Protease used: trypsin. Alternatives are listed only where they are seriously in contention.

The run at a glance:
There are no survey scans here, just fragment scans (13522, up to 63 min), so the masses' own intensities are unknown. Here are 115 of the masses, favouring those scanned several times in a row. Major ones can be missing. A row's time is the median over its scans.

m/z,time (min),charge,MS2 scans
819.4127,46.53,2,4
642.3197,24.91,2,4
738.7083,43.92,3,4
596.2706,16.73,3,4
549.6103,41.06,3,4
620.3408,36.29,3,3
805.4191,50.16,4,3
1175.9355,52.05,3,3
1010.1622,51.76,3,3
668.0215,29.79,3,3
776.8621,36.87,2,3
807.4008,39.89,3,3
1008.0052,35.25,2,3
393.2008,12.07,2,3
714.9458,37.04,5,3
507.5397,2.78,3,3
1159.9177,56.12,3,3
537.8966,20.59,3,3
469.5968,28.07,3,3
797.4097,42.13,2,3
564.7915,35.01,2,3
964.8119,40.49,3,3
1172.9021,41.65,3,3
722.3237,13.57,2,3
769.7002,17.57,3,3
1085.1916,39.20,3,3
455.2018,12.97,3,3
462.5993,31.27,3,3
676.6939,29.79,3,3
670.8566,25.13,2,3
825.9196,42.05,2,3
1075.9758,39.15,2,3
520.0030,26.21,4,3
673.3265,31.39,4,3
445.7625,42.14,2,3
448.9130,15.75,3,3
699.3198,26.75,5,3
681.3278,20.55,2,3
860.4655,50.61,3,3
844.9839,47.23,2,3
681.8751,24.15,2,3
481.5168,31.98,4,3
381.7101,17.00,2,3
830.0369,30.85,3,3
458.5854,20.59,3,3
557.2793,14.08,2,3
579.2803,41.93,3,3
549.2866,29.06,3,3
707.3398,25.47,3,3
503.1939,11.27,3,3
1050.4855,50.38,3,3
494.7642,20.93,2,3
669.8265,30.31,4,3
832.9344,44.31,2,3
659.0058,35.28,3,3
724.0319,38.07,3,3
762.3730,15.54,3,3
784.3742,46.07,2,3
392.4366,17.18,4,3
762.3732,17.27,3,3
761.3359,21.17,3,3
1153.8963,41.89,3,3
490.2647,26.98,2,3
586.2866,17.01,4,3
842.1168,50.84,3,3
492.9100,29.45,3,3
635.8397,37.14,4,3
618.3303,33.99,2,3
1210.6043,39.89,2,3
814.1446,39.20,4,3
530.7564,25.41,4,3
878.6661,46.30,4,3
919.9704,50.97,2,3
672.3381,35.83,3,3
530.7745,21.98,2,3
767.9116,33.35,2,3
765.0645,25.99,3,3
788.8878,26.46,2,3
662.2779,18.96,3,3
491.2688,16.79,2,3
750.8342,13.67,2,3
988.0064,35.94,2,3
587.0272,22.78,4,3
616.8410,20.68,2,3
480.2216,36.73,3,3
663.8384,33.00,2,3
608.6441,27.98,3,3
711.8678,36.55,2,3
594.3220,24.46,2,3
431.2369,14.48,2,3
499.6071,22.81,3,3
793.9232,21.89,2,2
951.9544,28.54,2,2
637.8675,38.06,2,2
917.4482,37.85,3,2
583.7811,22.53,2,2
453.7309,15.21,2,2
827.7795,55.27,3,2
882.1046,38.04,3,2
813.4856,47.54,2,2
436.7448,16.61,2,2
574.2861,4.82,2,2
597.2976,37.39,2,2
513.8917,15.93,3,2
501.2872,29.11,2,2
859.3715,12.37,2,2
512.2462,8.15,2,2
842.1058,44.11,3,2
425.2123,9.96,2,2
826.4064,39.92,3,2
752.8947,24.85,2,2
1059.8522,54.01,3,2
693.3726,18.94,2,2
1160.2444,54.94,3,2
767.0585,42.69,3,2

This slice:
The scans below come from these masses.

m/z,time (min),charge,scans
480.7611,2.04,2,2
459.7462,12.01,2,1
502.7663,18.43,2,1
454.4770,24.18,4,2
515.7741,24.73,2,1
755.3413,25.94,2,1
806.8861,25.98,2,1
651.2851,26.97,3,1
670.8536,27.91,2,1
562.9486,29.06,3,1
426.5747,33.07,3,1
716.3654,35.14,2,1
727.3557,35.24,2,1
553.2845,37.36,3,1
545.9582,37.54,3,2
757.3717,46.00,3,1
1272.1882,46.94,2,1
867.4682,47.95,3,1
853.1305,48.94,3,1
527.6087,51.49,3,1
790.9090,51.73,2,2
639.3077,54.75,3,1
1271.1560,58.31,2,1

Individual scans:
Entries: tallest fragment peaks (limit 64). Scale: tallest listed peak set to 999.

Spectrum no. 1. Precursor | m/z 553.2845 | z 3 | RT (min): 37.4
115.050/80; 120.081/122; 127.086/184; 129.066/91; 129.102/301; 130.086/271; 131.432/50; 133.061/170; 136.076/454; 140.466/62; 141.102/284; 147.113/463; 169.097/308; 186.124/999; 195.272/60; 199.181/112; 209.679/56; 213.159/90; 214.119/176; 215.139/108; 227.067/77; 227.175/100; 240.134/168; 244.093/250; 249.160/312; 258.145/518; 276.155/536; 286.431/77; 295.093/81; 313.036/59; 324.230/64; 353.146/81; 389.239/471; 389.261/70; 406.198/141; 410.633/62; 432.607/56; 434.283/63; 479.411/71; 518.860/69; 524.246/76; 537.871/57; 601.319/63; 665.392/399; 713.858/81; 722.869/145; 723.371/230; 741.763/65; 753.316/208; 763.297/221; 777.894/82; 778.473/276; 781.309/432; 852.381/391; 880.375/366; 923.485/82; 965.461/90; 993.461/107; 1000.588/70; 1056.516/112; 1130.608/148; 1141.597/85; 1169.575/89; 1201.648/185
Match: unknown

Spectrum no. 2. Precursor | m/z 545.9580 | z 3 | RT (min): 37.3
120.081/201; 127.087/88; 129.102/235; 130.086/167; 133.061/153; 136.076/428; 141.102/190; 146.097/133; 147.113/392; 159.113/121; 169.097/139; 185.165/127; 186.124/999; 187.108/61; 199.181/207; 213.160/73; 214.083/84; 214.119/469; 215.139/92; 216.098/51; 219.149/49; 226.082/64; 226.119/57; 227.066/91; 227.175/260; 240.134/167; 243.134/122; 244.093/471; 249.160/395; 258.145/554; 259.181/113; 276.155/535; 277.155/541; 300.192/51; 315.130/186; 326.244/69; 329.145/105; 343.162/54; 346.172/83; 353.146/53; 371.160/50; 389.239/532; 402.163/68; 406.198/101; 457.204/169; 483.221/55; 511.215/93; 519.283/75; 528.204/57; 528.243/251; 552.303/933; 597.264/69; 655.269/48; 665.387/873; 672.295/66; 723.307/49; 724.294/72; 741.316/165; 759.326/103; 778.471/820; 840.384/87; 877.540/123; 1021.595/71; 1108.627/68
Match: NVDQASGSVLLYLEK (0.99)
Fragment annotation:
mz,ion
129.102,y1-18
130.086,y1-17
136.076,imm Y
147.113,y1
159.113,internal SV-28
169.097,internal SV-18
185.165,internal VL-28
186.124,a2
187.108,internal SV
199.181,internal LL-28
213.160,internal VL
214.119,b2
215.139,internal LE-28
216.098,internal ASG
227.175,internal LL
243.134,internal LE
244.093,internal DQ
249.160,internal LY-28
258.145,y2-18
276.155,y2
277.155,internal LY
300.192,internal SVL
315.130,internal DQA
326.244,internal VLL
329.145,b3
343.162,internal VDQ
389.239,y3
402.163,internal DQAS
406.198,internal YLE
457.204,b4
511.215,b5-17
519.283,internal LYLE
528.243,b5
552.303,y4
597.264,b6-18
655.269,b7-17
665.387,y5
672.295,b7
741.316,b8-18
759.326,b8
778.471,y6
840.384,b9-18
877.540,y7
1021.595,y9
1108.627,y10

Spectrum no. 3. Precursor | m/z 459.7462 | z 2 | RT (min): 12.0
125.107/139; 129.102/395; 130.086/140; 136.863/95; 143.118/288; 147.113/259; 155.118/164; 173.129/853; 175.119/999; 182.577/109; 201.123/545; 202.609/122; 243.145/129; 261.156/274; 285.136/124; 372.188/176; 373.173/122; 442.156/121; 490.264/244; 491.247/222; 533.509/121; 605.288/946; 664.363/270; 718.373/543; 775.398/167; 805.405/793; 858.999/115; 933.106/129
Match: LSIN[+0.9840]TQNK (0.60) / LSINTQ[+0.9840]NK (0.20) / LSINTQN[+0.9840]K (0.15)
Fragment annotation for the leading candidate:
mz,ion
129.102,y1-18
130.086,y1-17
147.113,y1
173.129,a2
201.123,b2
243.145,y2-18
261.156,y2
372.188,y3-17
490.264,y4
605.288,y5
718.373,y6
805.405,y7

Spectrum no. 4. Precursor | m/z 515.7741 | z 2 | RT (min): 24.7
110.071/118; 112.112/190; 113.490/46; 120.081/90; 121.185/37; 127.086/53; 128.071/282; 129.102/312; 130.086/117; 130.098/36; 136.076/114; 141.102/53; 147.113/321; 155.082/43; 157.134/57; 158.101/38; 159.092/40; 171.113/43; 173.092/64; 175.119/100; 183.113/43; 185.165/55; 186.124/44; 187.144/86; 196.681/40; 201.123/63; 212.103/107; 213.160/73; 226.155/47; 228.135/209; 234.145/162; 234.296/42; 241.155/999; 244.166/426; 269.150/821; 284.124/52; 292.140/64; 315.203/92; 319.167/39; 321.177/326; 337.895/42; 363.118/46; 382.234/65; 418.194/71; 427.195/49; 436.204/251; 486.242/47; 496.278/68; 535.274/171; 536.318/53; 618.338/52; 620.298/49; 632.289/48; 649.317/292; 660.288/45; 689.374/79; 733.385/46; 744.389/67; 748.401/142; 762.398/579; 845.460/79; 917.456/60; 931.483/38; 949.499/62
Match: [+26.0157]-LELNVDSSK (0.70)
Fragment annotation:
mz,ion
112.112,a1
129.102,y1-18
130.086,y1-17
147.113,y1
228.135,internal LN
234.145,y2
241.155,a2
269.150,b2
321.177,y3
382.234,b3
418.194,y4-18
436.204,y4
496.278,b4
535.274,y5
632.289,y6-17
649.317,y6
744.389,y7-18
762.398,y7

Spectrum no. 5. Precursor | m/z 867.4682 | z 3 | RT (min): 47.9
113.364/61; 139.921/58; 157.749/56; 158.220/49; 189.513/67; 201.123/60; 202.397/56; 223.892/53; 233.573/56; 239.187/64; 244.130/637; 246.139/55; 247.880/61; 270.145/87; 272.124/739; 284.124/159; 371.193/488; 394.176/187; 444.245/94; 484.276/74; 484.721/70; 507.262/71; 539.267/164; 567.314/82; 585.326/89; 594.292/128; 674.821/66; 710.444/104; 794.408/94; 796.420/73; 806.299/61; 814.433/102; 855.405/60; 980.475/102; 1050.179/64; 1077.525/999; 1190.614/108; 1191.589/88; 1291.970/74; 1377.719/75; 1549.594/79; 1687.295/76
Match: [+57.0215]-DVVLTQTPLSLSVIPGETVSISC[+57.0215]K (0.65) / D[+57.0215]VVLTQTPLSLSVIPGETVSISC[+57.0215]K (0.05)
Fragment annotation for the leading candidate:
mz,ion
201.123,internal LS
244.130,a2
272.124,b2
284.124,internal PGE
371.193,b3
394.176,y3
444.245,internal LTQT
484.276,b4
507.262,y4
539.267,y10^2
567.314,b5-18
585.326,b5
594.292,y5
794.408,y7
796.420,b7-18
814.433,b7
980.475,y9
1077.525,y10
1190.614,y11

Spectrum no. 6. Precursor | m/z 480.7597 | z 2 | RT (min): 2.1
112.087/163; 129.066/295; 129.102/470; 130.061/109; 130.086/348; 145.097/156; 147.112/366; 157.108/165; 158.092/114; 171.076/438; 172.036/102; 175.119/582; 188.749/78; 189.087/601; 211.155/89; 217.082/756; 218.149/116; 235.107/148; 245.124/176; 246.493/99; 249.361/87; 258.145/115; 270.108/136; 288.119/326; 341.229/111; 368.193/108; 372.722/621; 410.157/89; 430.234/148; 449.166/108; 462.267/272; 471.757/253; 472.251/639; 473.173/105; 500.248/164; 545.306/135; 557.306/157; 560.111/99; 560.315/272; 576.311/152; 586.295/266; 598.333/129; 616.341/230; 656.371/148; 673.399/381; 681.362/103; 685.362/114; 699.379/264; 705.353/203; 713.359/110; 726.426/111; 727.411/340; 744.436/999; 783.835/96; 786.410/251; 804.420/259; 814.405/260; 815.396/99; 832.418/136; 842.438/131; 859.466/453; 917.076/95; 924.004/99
Match: TDALRQEK (0.99)
Fragment annotation:
mz,ion
112.087,imm R-17
129.102,y1-18
130.086,y1-17
147.112,y1
189.087,a2
217.082,b2
258.145,y2-18
270.108,b3-18
288.119,b3
341.229,internal ALR
372.722,y6^2
430.234,y7^2
471.757,precursor-18^2
472.251,precursor-17^2
557.306,b5
560.315,y4
656.371,y5-17
673.399,y5
685.362,b6
726.426,y6-18
727.411,y6-17
744.436,y6
786.410,a7
814.405,b7
842.438,y7-17
859.466,y7

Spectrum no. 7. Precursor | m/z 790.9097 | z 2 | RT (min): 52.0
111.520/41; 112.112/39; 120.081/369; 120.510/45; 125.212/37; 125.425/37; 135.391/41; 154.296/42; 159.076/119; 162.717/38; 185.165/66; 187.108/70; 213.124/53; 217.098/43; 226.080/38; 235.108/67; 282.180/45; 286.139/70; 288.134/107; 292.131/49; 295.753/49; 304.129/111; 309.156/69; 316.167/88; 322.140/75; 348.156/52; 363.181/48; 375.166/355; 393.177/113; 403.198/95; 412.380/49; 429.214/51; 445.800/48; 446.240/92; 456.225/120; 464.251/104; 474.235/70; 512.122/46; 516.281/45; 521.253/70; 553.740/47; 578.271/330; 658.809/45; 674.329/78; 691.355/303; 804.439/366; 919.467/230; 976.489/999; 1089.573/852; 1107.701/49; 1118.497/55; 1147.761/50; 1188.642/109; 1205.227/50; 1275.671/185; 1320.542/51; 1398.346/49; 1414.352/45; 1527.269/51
Match: ASFSVLGDILGSAM[+57.0215]R (0.75)
Fragment annotation:
mz,ion
120.081,imm F
159.076,b2
187.108,internal SV
217.098,internal SF-18
235.108,internal SF
286.139,internal LGD
288.134,b3-18
304.129,internal SFS-18
322.140,internal SFS
363.181,y2
375.166,b4-18
393.177,b4
474.235,b5-18
521.253,y4
578.271,y5
674.329,y6-17
691.355,y6
804.439,y7
919.467,y8
976.489,y9
1089.573,y10
1188.642,y11
1275.671,y12

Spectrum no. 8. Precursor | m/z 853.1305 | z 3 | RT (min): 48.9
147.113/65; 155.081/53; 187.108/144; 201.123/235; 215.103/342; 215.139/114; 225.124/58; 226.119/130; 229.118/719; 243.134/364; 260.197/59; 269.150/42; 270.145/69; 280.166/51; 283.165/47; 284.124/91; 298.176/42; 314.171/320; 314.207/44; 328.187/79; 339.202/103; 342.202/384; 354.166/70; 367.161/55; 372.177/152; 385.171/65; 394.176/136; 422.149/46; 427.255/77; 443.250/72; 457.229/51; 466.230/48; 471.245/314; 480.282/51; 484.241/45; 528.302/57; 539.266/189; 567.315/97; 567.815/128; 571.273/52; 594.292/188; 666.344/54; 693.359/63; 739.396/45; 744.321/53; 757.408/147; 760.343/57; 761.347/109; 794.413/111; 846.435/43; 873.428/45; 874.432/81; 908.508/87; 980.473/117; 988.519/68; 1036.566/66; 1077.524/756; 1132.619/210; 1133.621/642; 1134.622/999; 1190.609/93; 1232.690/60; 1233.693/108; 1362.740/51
Match: unidentified

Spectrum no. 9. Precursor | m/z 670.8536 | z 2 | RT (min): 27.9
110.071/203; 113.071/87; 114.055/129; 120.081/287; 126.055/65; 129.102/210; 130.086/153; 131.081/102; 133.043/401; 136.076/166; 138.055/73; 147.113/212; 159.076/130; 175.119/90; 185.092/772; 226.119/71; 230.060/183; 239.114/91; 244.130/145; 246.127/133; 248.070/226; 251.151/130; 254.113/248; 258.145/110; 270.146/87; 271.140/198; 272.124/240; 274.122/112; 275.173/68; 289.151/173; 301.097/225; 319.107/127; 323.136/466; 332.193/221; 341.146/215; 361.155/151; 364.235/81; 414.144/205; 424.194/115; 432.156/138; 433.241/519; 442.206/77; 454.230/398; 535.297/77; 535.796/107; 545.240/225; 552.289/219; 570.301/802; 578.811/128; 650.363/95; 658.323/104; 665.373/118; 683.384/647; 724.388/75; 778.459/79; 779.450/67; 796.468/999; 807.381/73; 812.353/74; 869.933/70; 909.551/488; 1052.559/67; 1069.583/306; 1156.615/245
Match: [+42.0106]-AASC[+57.0215]ILLHTGQK (0.99)
Fragment annotation:
mz,ion
110.071,imm H
114.055,b1
129.102,y1-18
130.086,y1-17
131.081,internal AS-28
133.043,imm C(cam)
147.113,y1
159.076,internal AS
185.092,b2
230.060,internal SC[+57.0215]-18
239.114,internal HT
244.130,a3
246.127,internal C[+57.0215]I-28
248.070,internal SC[+57.0215]
251.151,internal LH
254.113,b3-18
258.145,y2-17
272.124,b3
274.122,internal C[+57.0215]I
275.173,y2
301.097,internal ASC[+57.0215]-18
319.107,internal ASC[+57.0215]
332.193,y3
361.155,internal SC[+57.0215]I
364.235,internal LLH
414.144,b4-18
424.194,internal HTGQ
432.156,b4
433.241,y4
535.297,y9^2
545.240,b5
552.289,y5-18
570.301,y5
578.811,y10^2
658.323,b6
665.373,y6-18
683.384,y6
778.459,y7-18
796.468,y7
909.551,y8
1052.559,y9-17
1069.583,y9
1156.615,y10

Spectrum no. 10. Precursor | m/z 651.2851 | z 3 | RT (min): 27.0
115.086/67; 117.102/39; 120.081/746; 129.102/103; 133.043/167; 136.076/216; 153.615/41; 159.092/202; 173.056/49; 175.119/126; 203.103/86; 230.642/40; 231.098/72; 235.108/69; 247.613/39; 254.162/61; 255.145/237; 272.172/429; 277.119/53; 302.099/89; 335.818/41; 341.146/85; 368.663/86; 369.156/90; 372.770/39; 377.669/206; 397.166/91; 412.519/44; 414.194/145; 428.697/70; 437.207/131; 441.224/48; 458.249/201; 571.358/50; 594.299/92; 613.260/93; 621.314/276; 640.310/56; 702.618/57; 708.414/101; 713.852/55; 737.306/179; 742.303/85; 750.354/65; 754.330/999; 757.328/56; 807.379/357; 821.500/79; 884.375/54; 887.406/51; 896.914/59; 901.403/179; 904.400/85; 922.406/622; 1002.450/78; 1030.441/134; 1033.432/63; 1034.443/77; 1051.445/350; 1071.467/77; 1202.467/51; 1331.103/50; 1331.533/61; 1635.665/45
Match: C[+57.0215]PRPQDFEN[+0.9840]GEYWPR (0.99)
Fragment annotation:
mz,ion
120.081,imm F
133.043,a1
136.076,imm Y
159.092,imm W
173.056,internal N[+0.9840]G
175.119,y1
247.613,b4-17^2
254.162,y2-18
255.145,y2-17
272.172,y2
277.119,internal FE
302.099,internal EN[+0.9840]G
341.146,internal PQD
368.663,b6-18^2
369.156,b6-17^2
377.669,b6^2
397.166,b3-17
414.194,b3
441.224,y3-17
458.249,y3
594.299,internal PRPQD
621.314,y4
737.306,b6-17
750.354,y5
754.330,b6
807.379,y6
884.375,b7-17
887.406,y14-18^2
901.403,b7
904.400,y7-18
922.406,y7
1002.450,a8
1030.441,b8
1033.432,y8-18
1034.443,y8-18 13C
1051.445,y8
1331.533,b11

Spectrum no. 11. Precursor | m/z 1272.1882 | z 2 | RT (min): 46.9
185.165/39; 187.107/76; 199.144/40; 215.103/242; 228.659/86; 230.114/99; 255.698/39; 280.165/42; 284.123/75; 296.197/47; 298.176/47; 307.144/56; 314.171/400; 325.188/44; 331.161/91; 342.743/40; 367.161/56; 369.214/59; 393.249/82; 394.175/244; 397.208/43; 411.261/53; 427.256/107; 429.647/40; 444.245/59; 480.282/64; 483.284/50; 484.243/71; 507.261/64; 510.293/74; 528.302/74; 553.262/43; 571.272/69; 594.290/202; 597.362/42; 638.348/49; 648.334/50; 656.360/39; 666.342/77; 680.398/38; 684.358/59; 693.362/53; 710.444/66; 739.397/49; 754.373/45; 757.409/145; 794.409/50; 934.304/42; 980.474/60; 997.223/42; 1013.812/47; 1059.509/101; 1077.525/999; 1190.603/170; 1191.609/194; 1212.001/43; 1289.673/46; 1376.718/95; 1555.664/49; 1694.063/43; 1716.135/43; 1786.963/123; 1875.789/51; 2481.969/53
Match: DVVLTQTPLSLSVIPGETVSISC[+57.0215]K (0.99)
Fragment annotation:
mz,ion
187.107,a2
199.144,internal VV
215.103,b2
230.114,internal TQ
280.165,internal PLS-18
284.123,internal PGE
298.176,internal PLS
307.144,y2
314.171,b3
331.161,internal TQT
394.175,y3
397.208,internal IPGE
411.261,internal PLSL
427.256,b4
444.245,internal LTQT
484.243,internal PGETV
507.261,y4
510.293,b5-18
528.302,b5
571.272,internal PGETVS
594.290,y5
597.362,internal PLSLSV
638.348,b6-18
656.360,b6
693.362,y6
739.397,b7-18
757.409,b7
794.409,y7
980.474,y9
1059.509,y10-18
1077.525,y10
1190.603,y11
1191.609,y11 13C
1289.673,y12
1376.718,y13
1786.963,y17

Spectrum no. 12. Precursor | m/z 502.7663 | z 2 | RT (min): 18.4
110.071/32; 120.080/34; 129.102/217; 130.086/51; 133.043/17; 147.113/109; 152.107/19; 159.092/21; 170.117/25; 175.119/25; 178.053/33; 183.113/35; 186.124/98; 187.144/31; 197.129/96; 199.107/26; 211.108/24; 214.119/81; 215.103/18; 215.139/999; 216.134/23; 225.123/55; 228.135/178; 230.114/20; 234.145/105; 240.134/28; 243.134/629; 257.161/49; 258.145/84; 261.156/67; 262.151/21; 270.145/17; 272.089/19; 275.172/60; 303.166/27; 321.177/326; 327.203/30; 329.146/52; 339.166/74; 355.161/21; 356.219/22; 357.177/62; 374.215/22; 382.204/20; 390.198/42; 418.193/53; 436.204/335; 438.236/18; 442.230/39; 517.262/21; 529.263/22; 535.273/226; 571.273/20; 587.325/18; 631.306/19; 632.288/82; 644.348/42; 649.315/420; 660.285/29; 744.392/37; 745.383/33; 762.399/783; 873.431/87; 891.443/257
Match: LELNVDSSK (0.99)
Fragment annotation:
mz,ion
129.102,y1-18
130.086,y1-17
147.113,y1
186.124,internal NV-28
214.119,internal NV
215.103,internal VD
215.139,a2
216.134,y2-18
225.123,b2-18
228.135,internal LN
234.145,y2
243.134,b2
303.166,y3-18
321.177,y3
327.203,internal LNV
329.146,internal NVD
339.166,internal ELN-18
356.219,b3
357.177,internal ELN
418.193,y4-18
436.204,y4
442.230,internal LNVD
517.262,y5-18
535.273,y5
631.306,y6-18
632.288,y6-17
649.315,y6
744.392,y7-18
762.399,y7
873.431,y8-18
891.443,y8

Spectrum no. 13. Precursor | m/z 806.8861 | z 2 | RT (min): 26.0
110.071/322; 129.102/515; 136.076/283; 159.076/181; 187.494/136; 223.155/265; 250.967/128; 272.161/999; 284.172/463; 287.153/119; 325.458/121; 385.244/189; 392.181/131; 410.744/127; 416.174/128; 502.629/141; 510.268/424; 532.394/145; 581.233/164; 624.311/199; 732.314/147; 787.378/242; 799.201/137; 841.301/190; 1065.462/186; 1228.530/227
Match: SAILYDYYNPEHK (0.99)
Fragment annotation:
mz,ion
110.071,imm H
129.102,y1-18
136.076,imm Y
159.076,b2
272.161,b3
284.172,y2
385.244,b4
392.181,internal LYD
510.268,y4
624.311,y5
787.378,y6
1065.462,y8
1228.530,y9

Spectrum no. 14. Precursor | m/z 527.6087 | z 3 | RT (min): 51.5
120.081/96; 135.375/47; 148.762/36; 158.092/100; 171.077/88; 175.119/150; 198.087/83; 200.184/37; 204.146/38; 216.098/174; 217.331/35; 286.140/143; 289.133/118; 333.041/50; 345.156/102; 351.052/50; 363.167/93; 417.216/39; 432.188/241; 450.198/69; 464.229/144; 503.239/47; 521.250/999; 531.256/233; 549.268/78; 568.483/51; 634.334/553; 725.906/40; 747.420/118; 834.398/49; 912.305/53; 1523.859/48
Match: [+57.0215]-ASFSVLGDILGSAMR (0.75)
Fragment annotation:
mz,ion
120.081,imm F
158.092,y1-17
175.119,y1
198.087,b2-18
216.098,b2
286.140,internal LGD
289.133,y2-17
345.156,b3-18
363.167,b3
432.188,b4-18
450.198,b4
464.229,y4
503.239,y5-18
521.250,y5
531.256,b5-18
549.268,b5
634.334,y6
747.420,y7
834.398,b8

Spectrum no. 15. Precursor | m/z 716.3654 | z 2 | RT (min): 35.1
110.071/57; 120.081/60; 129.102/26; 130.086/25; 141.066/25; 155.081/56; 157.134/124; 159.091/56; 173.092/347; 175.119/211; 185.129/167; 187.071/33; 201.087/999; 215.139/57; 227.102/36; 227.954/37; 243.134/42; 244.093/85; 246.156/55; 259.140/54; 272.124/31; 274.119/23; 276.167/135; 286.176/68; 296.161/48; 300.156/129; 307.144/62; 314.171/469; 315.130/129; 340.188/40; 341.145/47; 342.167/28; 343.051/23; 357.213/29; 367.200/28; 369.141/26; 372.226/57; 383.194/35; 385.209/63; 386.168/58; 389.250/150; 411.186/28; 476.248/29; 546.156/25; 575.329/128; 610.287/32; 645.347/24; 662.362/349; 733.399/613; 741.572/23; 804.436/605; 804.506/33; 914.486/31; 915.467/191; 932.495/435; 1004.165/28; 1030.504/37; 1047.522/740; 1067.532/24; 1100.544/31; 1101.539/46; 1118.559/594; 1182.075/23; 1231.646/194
Match: AELADQAASWLTR (0.99)
Fragment annotation:
mz,ion
157.134,internal LA-28
159.091,imm W
173.092,a2
175.119,y1
185.129,internal LA
187.071,internal AD
201.087,b2
215.139,internal LT
243.134,internal EL
244.093,internal DQ
259.140,y2-17
274.119,internal SW
276.167,y2
286.176,a3
296.161,b3-18
300.156,internal LAD
314.171,b3
315.130,internal ADQ
357.213,a4
367.200,y6^2
372.226,y3-17
385.209,b4
386.168,internal ADQA
389.250,y3
575.329,y4
610.287,b6-18
662.362,y5
733.399,y6
804.436,y7
914.486,y8-18
915.467,y8-17
932.495,y8
1030.504,y9-17
1047.522,y9
1100.544,y10-18
1101.539,y10-17
1118.559,y10
1231.646,y11

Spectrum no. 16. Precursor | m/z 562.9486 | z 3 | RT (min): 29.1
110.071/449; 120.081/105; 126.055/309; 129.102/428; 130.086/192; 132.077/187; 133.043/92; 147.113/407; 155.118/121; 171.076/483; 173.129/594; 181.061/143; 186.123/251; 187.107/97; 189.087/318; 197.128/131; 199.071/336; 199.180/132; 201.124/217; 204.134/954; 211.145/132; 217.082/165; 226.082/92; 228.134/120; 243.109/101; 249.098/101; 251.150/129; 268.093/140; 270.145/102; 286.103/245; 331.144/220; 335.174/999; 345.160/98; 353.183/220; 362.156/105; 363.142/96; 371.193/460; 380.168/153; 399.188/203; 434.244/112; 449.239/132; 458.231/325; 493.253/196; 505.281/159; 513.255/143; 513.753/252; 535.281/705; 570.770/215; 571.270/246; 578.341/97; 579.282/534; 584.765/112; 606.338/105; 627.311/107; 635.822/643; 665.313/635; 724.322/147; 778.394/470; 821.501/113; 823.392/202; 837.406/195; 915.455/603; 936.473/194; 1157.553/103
Match: ESSLLNQHIC[+57.0215]AVMGK (0.99)
Fragment annotation:
mz,ion
110.071,imm H
129.102,y1-18
130.086,y1-17
133.043,imm C(cam)
147.113,y1
173.129,internal SL-28
186.123,y2-18
187.107,y2-17
189.087,a2
199.071,b2-18
201.124,internal SL
204.134,y2
217.082,b2
228.134,internal LN
243.109,internal NQ
251.150,internal HI
286.103,b3-18
331.144,internal C[+57.0215]AV
335.174,y3
345.160,internal IC[+57.0215]A
380.168,internal NQH
399.188,b4-18
434.244,y4
458.231,y8^2
493.253,internal LNQH
505.281,y5
570.770,y10-17^2
571.270,y10-17^2 13C
579.282,y10^2
635.822,y11^2
665.313,y6
778.394,y7
915.455,y8
1157.553,y10

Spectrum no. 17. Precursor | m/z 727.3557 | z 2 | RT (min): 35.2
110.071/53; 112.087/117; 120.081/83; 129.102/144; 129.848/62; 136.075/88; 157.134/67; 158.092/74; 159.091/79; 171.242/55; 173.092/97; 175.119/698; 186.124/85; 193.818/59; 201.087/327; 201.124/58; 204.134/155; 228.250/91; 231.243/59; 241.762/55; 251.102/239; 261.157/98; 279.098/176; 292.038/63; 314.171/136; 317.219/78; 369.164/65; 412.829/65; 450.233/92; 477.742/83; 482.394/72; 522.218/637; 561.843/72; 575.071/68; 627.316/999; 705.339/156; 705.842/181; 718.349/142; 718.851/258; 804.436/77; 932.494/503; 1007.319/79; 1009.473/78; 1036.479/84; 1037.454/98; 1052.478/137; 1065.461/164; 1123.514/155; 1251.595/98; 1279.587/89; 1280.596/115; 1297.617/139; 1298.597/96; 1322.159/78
Relative to scan 15, the neutral mass is about 21.98 Da heavier. The peaks in common include scan 15's b2, b3, y1, y7 and y8.
Match: AELADQAASWLTR plus a sodium ion in place of a proton (+21.982 Da), site not determined (0.90)
Fragment annotation:
mz,ion
112.087,imm R-17
158.092,y1-17
159.091,imm W
173.092,a2
175.119,y1
201.087,b2
314.171,b3
522.218,b5
627.316,y11^2
718.349,precursor-18^2
804.436,y7
932.494,y8
1052.478,y9-17
1065.461,b10
1123.514,y10-17
1251.595,a12
1279.587,b12
1280.596,b12 13C

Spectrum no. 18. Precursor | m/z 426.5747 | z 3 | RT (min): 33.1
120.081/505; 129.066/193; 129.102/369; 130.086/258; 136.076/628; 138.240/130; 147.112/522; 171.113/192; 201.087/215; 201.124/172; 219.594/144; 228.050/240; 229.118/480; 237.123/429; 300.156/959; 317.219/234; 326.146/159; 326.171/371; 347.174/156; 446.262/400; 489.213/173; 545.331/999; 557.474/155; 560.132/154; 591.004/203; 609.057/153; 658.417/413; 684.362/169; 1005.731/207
Match: GATYNIIVEAVK (0.99)
Fragment annotation:
mz,ion
129.066,b2
129.102,y1-18
130.086,y1-17
136.076,imm Y
147.112,y1
171.113,internal AV
201.087,internal EA
201.124,internal VE-28
229.118,internal VE
300.156,internal VEA
317.219,y3
446.262,y4
489.213,b5-18
545.331,y5
658.417,y6

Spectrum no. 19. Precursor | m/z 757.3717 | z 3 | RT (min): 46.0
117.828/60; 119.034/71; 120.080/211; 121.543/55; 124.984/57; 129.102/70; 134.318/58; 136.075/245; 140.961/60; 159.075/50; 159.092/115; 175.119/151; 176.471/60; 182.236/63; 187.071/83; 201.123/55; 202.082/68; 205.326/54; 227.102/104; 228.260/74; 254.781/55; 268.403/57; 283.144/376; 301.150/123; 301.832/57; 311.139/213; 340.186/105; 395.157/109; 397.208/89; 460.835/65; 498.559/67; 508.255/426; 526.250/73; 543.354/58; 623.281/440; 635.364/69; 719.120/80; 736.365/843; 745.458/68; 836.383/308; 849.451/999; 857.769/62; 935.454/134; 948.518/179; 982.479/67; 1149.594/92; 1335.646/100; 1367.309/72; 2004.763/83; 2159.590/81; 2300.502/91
Match: FYEGPELVADSNVILDTTMR (0.99)
Fragment annotation:
mz,ion
120.080,imm F
136.075,imm Y
159.075,internal EG-28
175.119,y1
187.071,internal EG
202.082,internal SN
227.102,internal PE
283.144,a2
301.150,internal SNV
311.139,b2
340.186,internal PEL
397.208,internal GPEL
508.255,y4
623.281,y5
736.365,y6
836.383,b7
849.451,y7
935.454,b8
948.518,y8
1149.594,y10
1335.646,y12

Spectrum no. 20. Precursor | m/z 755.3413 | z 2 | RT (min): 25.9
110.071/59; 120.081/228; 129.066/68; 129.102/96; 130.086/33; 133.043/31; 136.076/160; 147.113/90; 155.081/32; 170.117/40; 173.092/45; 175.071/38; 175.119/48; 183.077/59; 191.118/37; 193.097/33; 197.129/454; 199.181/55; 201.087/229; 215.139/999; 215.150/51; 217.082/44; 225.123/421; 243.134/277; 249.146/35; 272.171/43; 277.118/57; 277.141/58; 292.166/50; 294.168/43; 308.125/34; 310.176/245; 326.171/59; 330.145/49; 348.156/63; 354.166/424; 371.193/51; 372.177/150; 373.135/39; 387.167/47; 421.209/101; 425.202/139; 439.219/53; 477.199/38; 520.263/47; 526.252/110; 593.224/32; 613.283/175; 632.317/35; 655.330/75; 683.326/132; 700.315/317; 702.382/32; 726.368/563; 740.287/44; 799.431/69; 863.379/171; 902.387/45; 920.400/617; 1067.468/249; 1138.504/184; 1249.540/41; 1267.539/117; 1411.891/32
Match: EIEAFGYSSSEYK (0.99)
Fragment annotation:
mz,ion
120.081,imm F
129.102,y1-18
130.086,y1-17
136.076,imm Y
147.113,y1
173.092,internal EA-28
175.071,internal SS
183.077,internal EA-18
201.087,internal EA
215.139,a2
217.082,internal SE
225.123,b2-18
243.134,b2
292.166,y2-18
308.125,internal GYS
310.176,y2
330.145,internal EAF-18
348.156,internal EAF
354.166,b3-18
372.177,b3
421.209,y3-18
425.202,b4-18
439.219,y3
526.252,y4
613.283,y5
700.315,y6
863.379,y7
902.387,y8-18
920.400,y8
1067.468,y9
1138.504,y10
1249.540,y11-18
1267.539,y11

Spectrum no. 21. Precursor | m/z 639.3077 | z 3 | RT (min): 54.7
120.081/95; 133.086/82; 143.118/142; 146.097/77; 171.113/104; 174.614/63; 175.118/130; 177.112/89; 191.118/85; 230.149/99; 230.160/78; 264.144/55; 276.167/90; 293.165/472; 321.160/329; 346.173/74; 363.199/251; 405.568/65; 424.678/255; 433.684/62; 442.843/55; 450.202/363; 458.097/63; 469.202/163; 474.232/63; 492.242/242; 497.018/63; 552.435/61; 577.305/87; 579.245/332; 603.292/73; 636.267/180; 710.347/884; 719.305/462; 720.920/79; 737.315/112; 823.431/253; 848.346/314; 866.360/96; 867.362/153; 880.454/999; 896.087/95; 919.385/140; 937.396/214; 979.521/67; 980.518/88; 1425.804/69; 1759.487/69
Match: [+26.0157]-FFEEGTEAVGLAFESTR (0.80)
Fragment annotation:
mz,ion
120.081,imm F
143.118,internal AV-28
146.097,a1
171.113,internal AV
175.118,y1
276.167,y2
293.165,a2
321.160,b2
346.173,y3-17
363.199,y3
450.202,b3
474.232,y4-18
492.242,y4
579.245,b4
636.267,b5
710.347,y6
719.305,b6-18
737.315,b6
823.431,y7
848.346,b7-18
866.360,b7
880.454,y8
919.385,b8-18
937.396,b8
979.521,y9

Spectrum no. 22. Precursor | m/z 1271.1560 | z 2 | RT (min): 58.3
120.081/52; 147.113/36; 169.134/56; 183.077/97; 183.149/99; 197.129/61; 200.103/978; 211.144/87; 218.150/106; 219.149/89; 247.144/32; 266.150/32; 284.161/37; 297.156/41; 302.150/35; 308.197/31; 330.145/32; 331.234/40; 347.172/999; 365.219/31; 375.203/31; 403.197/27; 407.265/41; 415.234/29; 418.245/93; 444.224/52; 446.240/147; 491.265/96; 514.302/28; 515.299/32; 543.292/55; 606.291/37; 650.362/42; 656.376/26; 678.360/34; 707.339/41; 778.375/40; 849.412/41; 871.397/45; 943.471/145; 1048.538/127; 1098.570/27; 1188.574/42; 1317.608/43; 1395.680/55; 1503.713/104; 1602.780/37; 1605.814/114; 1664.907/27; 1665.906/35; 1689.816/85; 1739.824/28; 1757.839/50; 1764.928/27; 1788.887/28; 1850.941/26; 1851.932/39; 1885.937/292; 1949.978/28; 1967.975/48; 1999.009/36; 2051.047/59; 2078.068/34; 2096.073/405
Match: AQFVPLPVSVSVEFAVAATDC[+57.0215]IAK and a sodium ion in place of a proton (+21.982 Da), position not fixed by the fragments (0.90)
Fragment annotation:
mz,ion
120.081,imm F
147.113,y1
169.134,internal VP-28
183.077,b2-17
183.149,internal PL-28
197.129,internal VP
200.103,b2
211.144,internal PL
218.150,y2
219.149,internal FV-28
247.144,internal FV
266.150,internal PVS-18
284.161,internal PVS
308.197,internal PLP
330.145,b3-17
331.234,y3
347.172,b3
375.203,internal QFV
407.265,internal VPLP
418.245,a4
446.240,b4
491.265,y4
515.299,a5
543.292,b5
606.291,y5
656.376,b6
707.339,y6
778.375,y7
849.412,y8
943.471,y18^2
1048.538,y20^2
1317.608,y12
1503.713,y14
1602.780,y15
1689.816,y16
1788.887,y17
1885.937,y18
1999.009,y19
2051.047,b20
2078.068,y20-18
2096.073,y20

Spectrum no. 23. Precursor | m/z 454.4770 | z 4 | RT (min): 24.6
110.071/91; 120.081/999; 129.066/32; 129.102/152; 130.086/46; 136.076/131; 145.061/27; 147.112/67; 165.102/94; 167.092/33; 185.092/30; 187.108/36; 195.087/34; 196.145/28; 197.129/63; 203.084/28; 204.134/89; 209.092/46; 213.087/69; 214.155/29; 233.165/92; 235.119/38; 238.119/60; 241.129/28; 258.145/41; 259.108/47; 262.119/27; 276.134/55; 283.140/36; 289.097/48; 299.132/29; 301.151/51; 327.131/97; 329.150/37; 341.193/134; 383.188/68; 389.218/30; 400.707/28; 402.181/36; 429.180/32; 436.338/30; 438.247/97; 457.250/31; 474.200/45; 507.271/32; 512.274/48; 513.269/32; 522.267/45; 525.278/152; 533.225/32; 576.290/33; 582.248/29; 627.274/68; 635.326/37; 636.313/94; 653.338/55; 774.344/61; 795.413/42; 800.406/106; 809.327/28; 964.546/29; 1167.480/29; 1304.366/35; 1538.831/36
Match: [+57.0215]-DKPDNFQLFQSPHGK (0.45) / DK[+57.0215]PDNFQLFQSPHGK (0.15) / D[+57.0215]KPDNFQLFQSPHGK (0.15)
Fragment annotation for the leading candidate:
mz,ion
110.071,imm H
120.081,imm F
129.102,y1-18
130.086,y1-17
145.061,a1
147.112,y1
167.092,internal HG-28
185.092,internal SP
187.108,y2-17
195.087,internal HG
204.134,y2
213.087,internal PD
235.119,internal PH
262.119,internal NF
276.134,internal FQ
283.140,b2-18
301.151,b2
327.131,internal PDN
341.193,y3
389.218,internal FQL
400.707,y7^2
438.247,y4
457.250,y8^2
474.200,internal PDNF
507.271,y5-18
512.274,y9-18^2
525.278,y5
627.274,b5
635.326,y6-18
636.313,y6-17
653.338,y6
774.344,b6
800.406,y7

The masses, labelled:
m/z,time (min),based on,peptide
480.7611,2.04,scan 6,TDALRQEK
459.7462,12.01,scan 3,LSIN[+0.9840]TQNK (site uncertain)
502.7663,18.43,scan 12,LELNVDSSK
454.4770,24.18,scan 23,[+57.0215]-DKPDNFQLFQSPHGK (only a guess)
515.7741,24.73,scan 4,[+26.0157]-LELNVDSSK (uncertain)
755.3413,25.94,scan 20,EIEAFGYSSSEYK
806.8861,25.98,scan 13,SAILYDYYNPEHK
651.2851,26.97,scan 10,C[+57.0215]PRPQDFEN[+0.9840]GEYWPR
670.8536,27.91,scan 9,[+42.0106]-AASC[+57.0215]ILLHTGQK
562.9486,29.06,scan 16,ESSLLNQHIC[+57.0215]AVMGK
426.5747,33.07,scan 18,GATYNIIVEAVK
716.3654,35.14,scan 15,AELADQAASWLTR
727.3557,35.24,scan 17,"AELADQAASWLTR and a sodium ion in place of a proton (+21.982 Da), position not fixed by the fragments"
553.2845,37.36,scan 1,unassigned
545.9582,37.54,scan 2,NVDQASGSVLLYLEK
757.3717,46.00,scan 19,FYEGPELVADSNVILDTTMR
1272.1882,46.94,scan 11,DVVLTQTPLSLSVIPGETVSISC[+57.0215]K
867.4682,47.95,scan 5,[+57.0215]-DVVLTQTPLSLSVIPGETVSISC[+57.0215]K (uncertain)
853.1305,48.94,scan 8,unassigned
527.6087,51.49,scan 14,[+57.0215]-ASFSVLGDILGSAMR (uncertain)
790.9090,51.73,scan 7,ASFSVLGDILGSAM[+57.0215]R (uncertain)
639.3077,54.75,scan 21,[+26.0157]-FFEEGTEAVGLAFESTR (uncertain)
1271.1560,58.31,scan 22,"AQFVPLPVSVSVEFAVAATDC[+57.0215]IAK, carrying a sodium ion in place of a proton (+21.982 Da) at an undetermined site"